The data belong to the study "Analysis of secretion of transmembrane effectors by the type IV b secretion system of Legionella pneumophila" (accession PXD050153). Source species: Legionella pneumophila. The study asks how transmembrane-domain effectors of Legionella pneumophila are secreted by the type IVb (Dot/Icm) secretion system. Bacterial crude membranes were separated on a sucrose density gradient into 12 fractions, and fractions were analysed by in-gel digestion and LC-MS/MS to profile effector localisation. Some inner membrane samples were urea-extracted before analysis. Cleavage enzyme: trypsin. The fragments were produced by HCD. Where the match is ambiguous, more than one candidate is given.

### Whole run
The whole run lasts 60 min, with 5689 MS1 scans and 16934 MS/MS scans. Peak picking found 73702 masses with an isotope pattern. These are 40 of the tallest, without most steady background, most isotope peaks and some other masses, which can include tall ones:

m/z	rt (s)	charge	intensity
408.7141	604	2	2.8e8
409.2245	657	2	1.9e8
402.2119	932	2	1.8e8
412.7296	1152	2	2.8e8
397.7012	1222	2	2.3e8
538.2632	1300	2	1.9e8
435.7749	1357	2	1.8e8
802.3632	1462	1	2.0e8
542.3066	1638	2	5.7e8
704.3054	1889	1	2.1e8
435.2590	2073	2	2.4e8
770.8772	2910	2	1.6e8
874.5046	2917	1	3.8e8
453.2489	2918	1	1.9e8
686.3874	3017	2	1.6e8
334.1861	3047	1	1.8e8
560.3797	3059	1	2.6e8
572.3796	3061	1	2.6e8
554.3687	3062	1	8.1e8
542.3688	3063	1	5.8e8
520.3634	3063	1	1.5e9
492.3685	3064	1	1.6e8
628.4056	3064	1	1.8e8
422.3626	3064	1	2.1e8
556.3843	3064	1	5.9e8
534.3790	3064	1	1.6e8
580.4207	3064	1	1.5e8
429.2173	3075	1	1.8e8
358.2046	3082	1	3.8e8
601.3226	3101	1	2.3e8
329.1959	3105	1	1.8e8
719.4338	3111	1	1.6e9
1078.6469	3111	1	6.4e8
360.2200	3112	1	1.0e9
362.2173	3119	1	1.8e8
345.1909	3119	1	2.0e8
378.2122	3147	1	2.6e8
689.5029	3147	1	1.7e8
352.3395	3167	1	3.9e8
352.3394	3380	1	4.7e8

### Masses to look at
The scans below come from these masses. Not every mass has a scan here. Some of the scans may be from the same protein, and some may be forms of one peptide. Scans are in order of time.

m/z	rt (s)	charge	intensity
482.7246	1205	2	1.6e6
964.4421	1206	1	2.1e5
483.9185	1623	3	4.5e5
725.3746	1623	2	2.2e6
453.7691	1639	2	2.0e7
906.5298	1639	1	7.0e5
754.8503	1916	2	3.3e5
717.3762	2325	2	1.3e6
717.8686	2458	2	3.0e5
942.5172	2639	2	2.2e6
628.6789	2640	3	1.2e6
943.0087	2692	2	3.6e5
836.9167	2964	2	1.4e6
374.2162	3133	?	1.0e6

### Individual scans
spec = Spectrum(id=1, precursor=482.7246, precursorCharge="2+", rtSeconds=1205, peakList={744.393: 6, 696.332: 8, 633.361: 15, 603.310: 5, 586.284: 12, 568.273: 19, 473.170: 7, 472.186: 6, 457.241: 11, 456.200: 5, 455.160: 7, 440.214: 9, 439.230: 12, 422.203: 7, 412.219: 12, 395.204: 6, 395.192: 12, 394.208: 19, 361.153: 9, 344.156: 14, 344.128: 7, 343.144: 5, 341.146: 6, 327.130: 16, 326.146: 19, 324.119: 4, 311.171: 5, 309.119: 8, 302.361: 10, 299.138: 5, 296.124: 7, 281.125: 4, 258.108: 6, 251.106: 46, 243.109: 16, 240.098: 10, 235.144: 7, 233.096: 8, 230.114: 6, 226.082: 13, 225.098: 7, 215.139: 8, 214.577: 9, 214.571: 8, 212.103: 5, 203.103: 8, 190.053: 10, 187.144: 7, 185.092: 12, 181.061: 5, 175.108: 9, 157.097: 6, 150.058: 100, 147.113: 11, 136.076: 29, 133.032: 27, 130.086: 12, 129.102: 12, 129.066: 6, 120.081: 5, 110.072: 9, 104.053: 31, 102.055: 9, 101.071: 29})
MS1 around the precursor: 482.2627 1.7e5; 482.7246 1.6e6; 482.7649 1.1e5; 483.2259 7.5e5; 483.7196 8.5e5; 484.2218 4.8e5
Suggested sequence: QNTIEQTM, probability 99%
From: Protein translocase subunit SecD (secD, A0A128WSD9)
Fragment annotation: 150.058 y(1); 251.106 y(2); 104.053 imm(M); 101.071 a(1); 326.146 b(3)-H2O; 568.273 b(5)-H2O; 243.109 b(2); 327.130 b(3)-NH3; 344.156 b(3); 226.082 b(2)-NH3; 586.284 b(5); 439.230 b(4)-H2O; 457.241 b(4); 240.098 int EQ-H2O; 361.153 y(3)-H2O; 102.055 imm(E); 440.214 b(4)-NH3; 696.332 b(6)-H2O; 233.096 y(2)-H2O; 215.139 int TI; 225.098 b(2)-H2O; 187.144 int TI-CO; 258.108 int EQ; 230.114 int QT; 212.103 int QT-H2O

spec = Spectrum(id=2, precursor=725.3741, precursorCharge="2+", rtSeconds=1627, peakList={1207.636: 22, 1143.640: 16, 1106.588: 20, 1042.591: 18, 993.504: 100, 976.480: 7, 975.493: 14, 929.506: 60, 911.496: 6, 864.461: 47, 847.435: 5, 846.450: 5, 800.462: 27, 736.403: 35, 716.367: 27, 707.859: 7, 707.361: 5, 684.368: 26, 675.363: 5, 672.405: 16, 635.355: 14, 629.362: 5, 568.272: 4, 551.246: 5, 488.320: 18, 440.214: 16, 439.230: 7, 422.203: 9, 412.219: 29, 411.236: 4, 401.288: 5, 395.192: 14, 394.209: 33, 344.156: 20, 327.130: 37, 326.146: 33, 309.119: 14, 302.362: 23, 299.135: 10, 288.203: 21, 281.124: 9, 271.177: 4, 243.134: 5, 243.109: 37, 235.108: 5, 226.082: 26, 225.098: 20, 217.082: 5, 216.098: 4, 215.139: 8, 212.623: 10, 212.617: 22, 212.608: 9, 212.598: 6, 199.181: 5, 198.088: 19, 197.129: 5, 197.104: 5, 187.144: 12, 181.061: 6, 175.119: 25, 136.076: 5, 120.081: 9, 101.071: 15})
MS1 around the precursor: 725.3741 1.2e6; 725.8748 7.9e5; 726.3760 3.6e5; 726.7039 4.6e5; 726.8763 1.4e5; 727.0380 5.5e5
Compared with scan 1, the neutral mass is about 485.30 Da heavier. Recurring here: that scan's b(2) and b(3). Moved by the same mass: scan 1's y(1) to 635.355 (y(5) here), y(2) to 736.403 (y(6) here).
Suggested sequence: QNTIEQTM[+15.9949]SILR, probability 99%
From: Protein translocase subunit SecD (secD, A0A128WSD9)
Fragment annotation: 993.504 y(8); 929.506 y(8)-CH4SO; 864.461 y(7); 243.109 b(2); 327.130 b(3)-NH3; 736.403 y(6); 326.146 b(3)-H2O; 716.367 precursor-H2O^2+; 800.462 y(7)-CH4SO; 226.082 b(2)-NH3; 175.119 y(1); 1207.636 y(10); 288.203 y(2); 1106.588 y(9); 344.156 b(3); 225.098 b(2)-H2O; 198.088 int NT-H2O; 1042.591 y(9)-CH4SO; 488.320 y(4); 672.405 y(6)-CH4SO; 1143.640 y(10)-CH4SO; 440.214 b(4)-NH3; 101.071 a(1); 635.355 y(5); 975.493 y(8)-H2O; 187.144 int TI-CO; 215.139 int TI; 439.230 b(4)-H2O; 976.480 y(8)-NH3; 243.134 int IE; 847.435 y(7)-NH3; 401.288 y(3); 197.129 int TI-H2O; 846.450 y(7)-H2O; 568.272 b(5)-H2O; 271.177 y(2)-NH3; 216.098 int NT

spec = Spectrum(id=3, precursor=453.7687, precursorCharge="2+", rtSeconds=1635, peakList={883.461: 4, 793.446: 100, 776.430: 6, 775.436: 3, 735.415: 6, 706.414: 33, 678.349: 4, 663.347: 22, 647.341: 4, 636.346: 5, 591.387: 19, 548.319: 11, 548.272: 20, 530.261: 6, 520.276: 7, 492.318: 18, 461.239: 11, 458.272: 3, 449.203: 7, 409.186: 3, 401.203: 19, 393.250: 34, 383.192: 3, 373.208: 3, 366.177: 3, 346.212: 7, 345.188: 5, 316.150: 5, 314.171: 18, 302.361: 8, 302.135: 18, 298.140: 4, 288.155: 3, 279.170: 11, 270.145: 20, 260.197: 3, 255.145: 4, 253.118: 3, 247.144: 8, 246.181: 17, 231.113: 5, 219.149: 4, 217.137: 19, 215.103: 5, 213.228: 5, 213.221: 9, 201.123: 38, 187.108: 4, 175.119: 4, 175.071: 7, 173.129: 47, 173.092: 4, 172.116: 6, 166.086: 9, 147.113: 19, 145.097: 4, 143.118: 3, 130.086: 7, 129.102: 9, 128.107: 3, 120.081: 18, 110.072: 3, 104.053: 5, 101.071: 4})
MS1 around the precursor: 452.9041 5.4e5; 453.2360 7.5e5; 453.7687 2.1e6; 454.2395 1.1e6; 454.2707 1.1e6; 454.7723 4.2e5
Suggested sequence: ISDVVFVK, probability 99%
From: Protein translocase subunit SecD (secD, A0A128WSD9)
Fragment annotation: 793.446 y(7); 173.129 a(2); 201.123 b(2); 393.250 y(3); 706.414 y(6); 591.387 y(5); 147.113 y(1); 401.203 int SDVV; 492.318 y(4); 302.135 int SDV; 314.171 int DVV; 120.081 imm(F); 246.181 y(2); 461.239 int DVVF; 129.102 y(1)-H2O; 247.144 int VF; 130.086 y(1)-NH3; 346.212 int VVF; 215.103 int DV; 316.150 b(3); 219.149 int VF-CO; 187.108 int DV-CO; 298.140 b(3)-H2O; 775.436 y(7)-H2O; 288.155 a(3)

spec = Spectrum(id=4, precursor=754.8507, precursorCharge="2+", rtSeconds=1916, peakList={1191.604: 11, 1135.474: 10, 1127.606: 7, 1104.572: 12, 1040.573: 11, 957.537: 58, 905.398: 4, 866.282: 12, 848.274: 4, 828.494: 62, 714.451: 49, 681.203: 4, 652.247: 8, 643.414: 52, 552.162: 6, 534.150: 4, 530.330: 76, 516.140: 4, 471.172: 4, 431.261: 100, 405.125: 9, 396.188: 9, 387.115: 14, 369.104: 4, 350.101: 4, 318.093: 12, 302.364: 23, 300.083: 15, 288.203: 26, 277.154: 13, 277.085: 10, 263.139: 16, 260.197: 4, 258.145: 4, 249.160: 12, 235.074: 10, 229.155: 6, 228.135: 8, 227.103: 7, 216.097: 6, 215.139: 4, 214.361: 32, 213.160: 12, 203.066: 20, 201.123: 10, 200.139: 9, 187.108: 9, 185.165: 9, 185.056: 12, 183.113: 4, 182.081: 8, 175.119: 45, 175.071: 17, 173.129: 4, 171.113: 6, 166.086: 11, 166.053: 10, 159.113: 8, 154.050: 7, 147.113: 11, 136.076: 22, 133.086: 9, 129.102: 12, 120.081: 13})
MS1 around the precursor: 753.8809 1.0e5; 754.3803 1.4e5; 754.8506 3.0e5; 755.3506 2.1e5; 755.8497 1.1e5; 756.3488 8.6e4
Suggested sequence: DSDSM[+15.9949]ENALVE[+14.0157]LR, probability 90%
From: Protein translocase subunit SecD (secD, A0A128WSD9)
Fragment annotation: 431.261 y(3); 530.330 y(4); 828.494 y(7); 957.537 y(8); 643.414 y(5); 714.451 y(6); 175.119 y(1); 288.203 y(2); 203.066 b(2); 175.071 a(2); 300.083 b(3)-H2O; 387.115 b(4)-H2O; 213.160 int LV; 318.093 b(3); 866.282 b(8); 1104.572 y(9); 185.056 b(2)-H2O; 1191.604 y(10); 1040.573 y(9)-CH4SO; 235.074 int SM[+15.9949]; 277.085 int M[+15.9949]E; 185.165 int LV-CO; 405.125 b(4); 1127.606 y(10)-CH4SO; 552.162 b(5); 534.150 b(5)-H2O; 681.203 b(6); 848.274 b(8)-H2O; 350.101 int DSM[+15.9949]

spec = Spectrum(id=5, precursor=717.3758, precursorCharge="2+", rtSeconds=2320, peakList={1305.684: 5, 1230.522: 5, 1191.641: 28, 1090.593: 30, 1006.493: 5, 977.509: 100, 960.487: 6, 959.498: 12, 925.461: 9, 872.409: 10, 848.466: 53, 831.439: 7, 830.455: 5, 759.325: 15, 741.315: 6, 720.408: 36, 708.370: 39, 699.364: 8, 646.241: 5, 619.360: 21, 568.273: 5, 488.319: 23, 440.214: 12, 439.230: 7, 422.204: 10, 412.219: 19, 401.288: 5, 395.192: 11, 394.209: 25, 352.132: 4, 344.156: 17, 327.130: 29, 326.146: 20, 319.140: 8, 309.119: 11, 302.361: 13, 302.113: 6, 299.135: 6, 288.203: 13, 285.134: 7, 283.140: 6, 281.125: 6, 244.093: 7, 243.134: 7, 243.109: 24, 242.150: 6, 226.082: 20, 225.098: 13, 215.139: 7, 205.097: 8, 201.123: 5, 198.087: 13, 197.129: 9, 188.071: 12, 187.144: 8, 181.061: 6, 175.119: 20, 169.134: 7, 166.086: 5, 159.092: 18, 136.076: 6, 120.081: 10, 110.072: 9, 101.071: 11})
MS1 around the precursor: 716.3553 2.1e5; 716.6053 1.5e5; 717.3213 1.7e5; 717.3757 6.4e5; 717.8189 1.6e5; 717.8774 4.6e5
Compared with scan 2, the neutral mass is about 16.00 Da lighter. The peaks in common include scan 2's b(2), b(3), y(1), y(2), y(3) and y(4). Shifted by that mass: that scan's y(5) to 619.360, y(6) to 720.408, y(7) to 848.466, y(8) to 977.509, y(9) to 1090.593.
Suggested sequence: QNTIEQTMSILR, probability 99%
From: Protein translocase subunit SecD (secD, A0A128WSD9)
Fragment annotation: 977.509 y(8); 848.466 y(7); 708.370 precursor-H2O^2+; 720.408 y(6); 1090.593 y(9); 327.130 b(3)-NH3; 1191.641 y(10); 243.109 b(2); 488.319 y(4); 619.360 y(5); 175.119 y(1); 226.082 b(2)-NH3; 326.146 b(3)-H2O; 344.156 b(3); 225.098 b(2)-H2O; 288.203 y(2); 959.498 y(8)-H2O; 440.214 b(4)-NH3; 101.071 a(1); 197.129 int TI-H2O; 187.144 int TI-CO; 215.139 int TI; 243.134 int IE; 439.230 b(4)-H2O; 831.439 y(7)-NH3; 960.487 y(8)-NH3; 830.455 y(7)-H2O; 401.288 y(3); 568.273 b(5)-H2O; 1305.684 y(11); 201.123 int SI

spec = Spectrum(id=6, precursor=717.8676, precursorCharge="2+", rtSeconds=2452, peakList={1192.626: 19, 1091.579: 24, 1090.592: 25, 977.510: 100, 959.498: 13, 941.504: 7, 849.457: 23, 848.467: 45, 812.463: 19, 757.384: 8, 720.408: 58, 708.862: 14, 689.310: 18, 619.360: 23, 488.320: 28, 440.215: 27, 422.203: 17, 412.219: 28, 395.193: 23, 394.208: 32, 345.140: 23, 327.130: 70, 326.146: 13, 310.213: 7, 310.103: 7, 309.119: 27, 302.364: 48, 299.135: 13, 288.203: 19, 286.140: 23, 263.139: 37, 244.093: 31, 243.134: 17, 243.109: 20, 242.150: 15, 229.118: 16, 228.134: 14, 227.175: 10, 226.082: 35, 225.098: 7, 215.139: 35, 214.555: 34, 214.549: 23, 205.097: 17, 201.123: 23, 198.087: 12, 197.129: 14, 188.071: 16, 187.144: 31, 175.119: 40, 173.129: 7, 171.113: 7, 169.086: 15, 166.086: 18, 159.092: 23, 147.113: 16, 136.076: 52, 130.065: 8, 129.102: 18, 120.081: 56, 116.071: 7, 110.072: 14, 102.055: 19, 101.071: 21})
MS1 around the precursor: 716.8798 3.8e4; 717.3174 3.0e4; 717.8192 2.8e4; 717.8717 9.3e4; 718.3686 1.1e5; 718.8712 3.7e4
Against scan 5, the neutral mass is about 0.98 Da heavier. Recurring here: scan 5's y(1), y(2), y(4), y(5), y(6), y(7), y(8) and y(9). Moved by the same mass: scan 5's b(2) to 244.093, b(3) to 345.140.
Suggested sequence: Q[+0.9840]NTIEQTMSILR, probability 55%
From: Protein translocase subunit SecD (secD, A0A128WSD9), if the peptide is right
Fragment annotation: 977.510 y(8); 327.130 b(3)-H2O; 720.408 y(6); 848.467 y(7); 175.119 y(1); 226.082 b(2)-H2O; 244.093 b(2); 488.320 y(4); 440.215 b(4)-H2O; 1090.592 y(9); 345.140 b(3); 619.360 y(5); 101.071 imm(Q); 102.055 a(1); 288.203 y(2); 708.862 precursor-H2O^2+; 959.498 y(8)-H2O

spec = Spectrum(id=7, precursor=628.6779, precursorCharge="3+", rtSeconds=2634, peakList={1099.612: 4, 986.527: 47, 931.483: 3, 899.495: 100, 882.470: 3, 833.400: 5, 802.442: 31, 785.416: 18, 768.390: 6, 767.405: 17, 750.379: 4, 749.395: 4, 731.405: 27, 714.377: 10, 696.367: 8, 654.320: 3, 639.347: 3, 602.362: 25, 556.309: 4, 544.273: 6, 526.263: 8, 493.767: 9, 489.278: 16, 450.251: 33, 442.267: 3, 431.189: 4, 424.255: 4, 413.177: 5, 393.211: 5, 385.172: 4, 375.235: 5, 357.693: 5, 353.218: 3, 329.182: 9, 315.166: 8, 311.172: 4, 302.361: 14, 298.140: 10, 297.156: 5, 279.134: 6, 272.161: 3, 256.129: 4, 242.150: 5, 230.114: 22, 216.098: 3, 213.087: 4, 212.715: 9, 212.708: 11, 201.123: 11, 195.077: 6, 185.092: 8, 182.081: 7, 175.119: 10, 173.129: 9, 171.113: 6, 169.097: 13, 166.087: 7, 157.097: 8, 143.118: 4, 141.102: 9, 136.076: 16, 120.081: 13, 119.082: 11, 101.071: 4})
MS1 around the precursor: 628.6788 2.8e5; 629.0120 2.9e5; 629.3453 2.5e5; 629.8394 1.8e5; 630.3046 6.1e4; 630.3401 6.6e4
Suggested sequence: TQNSILGAISPAELNSIR, probability 99%
From: Protein translocase subunit SecD (secD, A0A128WSD9)
Fragment annotation: 899.495 y(8); 986.527 y(9); 450.251 y(8)^2+; 802.442 y(7); 731.405 y(6); 602.362 y(5); 230.114 b(2); 785.416 b(8); 767.405 b(8)-H2O; 489.278 y(4); 169.097 int PA; 201.123 int SI; 298.140 int PAE; 175.119 y(1); 714.377 b(7); 141.102 int PA-CO; 493.767 y(9)^2+; 173.129 int SI-CO; 329.182 int GAIS; 185.092 int SP; 526.263 b(5)-H2O; 696.367 b(7)-H2O; 315.166 int NSI; 157.097 int SP-CO; 544.273 b(5); 768.390 b(8)-NH3; 171.113 int LG; 242.150 int LGA; 413.177 b(4)-H2O; 297.156 int NSI-H2O; 357.693 y(6)-NH3^2+; 375.235 y(3); 393.211 y(7)-NH3^2+; 431.189 b(4); 143.118 int LG-CO; 385.172 int SPAE; 256.129 int SPA; 213.087 b(2)-NH3; 1099.612 y(10); 101.071 imm(Q); 639.347 b(6)-H2O; 272.161 int AIS; 882.470 y(8)-NH3

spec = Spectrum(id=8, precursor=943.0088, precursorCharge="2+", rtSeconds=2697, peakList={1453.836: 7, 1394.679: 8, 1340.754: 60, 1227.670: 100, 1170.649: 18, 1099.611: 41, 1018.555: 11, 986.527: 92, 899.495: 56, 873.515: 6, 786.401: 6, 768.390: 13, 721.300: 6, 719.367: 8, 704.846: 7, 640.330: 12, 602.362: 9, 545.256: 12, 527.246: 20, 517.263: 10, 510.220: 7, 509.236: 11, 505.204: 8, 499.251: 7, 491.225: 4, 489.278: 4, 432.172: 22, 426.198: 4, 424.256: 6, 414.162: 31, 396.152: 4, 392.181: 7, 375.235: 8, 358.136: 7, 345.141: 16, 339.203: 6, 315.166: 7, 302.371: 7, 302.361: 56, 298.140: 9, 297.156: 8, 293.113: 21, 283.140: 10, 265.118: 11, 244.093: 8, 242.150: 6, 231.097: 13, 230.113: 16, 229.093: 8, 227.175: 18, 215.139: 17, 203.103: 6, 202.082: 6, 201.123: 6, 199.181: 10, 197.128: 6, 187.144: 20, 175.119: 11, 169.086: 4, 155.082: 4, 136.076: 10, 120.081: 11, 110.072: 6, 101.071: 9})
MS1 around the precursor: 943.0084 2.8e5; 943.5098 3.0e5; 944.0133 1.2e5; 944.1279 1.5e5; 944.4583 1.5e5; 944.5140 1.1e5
Relative to scan 7, the neutral mass is about 0.99 Da heavier. Recurring here: that scan's y(1), y(3), y(4), y(5) and y(10). Shifted by that mass: that scan's b(2) to 231.097, b(4) to 432.172, b(5) to 545.256, b(8) to 786.401.
Suggested sequence: TQ[+0.9840]NSILGAISPAELNSIR, probability 80% or TQN[+0.9840]SILGAISPAELNSIR, probability 15%
The doubt is over which residue is modified.
From: Protein translocase subunit SecD (secD, A0A128WSD9)
Fragment annotation, taking the likeliest candidate: 1227.670 y(12); 1340.754 y(13); 1099.611 y(10); 414.162 b(4)-H2O; 432.172 b(4); 527.246 b(5)-H2O; 227.175 int IL; 1170.649 y(11); 345.141 b(3); 231.097 b(2); 768.390 b(8)-H2O; 545.256 b(5); 640.330 b(6)-H2O; 175.119 y(1); 517.263 a(5); 199.181 int IL-CO; 602.362 y(5); 298.140 int PAE; 297.156 int NSI-H2O; 375.235 y(3); 244.093 int Q[+0.9840]N; 315.166 int NSI; 1453.836 y(14); 201.123 int SI; 203.103 a(2); 202.082 int NS; 242.150 int LGA; 786.401 b(8); 489.278 y(4)

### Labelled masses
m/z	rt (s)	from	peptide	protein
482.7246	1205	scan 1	QNTIEQTM	secD
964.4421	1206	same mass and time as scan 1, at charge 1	QNTIEQTM	secD
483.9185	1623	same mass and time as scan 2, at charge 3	QNTIEQTM[+15.9949]SILR	secD
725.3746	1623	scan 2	QNTIEQTM[+15.9949]SILR	secD
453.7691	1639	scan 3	ISDVVFVK	secD
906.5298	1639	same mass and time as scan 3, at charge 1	ISDVVFVK	secD
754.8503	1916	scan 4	DSDSM[+15.9949]ENALVE[+14.0157]LR	secD
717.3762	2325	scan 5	QNTIEQTMSILR	secD
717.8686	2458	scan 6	Q[+0.9840]NTIEQTMSILR (uncertain)	secD, if the peptide is right
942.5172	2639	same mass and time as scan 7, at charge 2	TQNSILGAISPAELNSIR	secD
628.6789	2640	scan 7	TQNSILGAISPAELNSIR	secD
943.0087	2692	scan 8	TQ[+0.9840]NSILGAISPAELNSIR (site uncertain)	secD
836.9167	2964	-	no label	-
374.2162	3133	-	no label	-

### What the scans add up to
- Scans 1, 2, 3, 4, 5, 7 and 8: 5 peptides of Protein translocase subunit SecD (secD, A0A128WSD9). These scans cover residues 181-193, 196-203 and 206-235 of its 618 residues. Scan 6 may belong here too.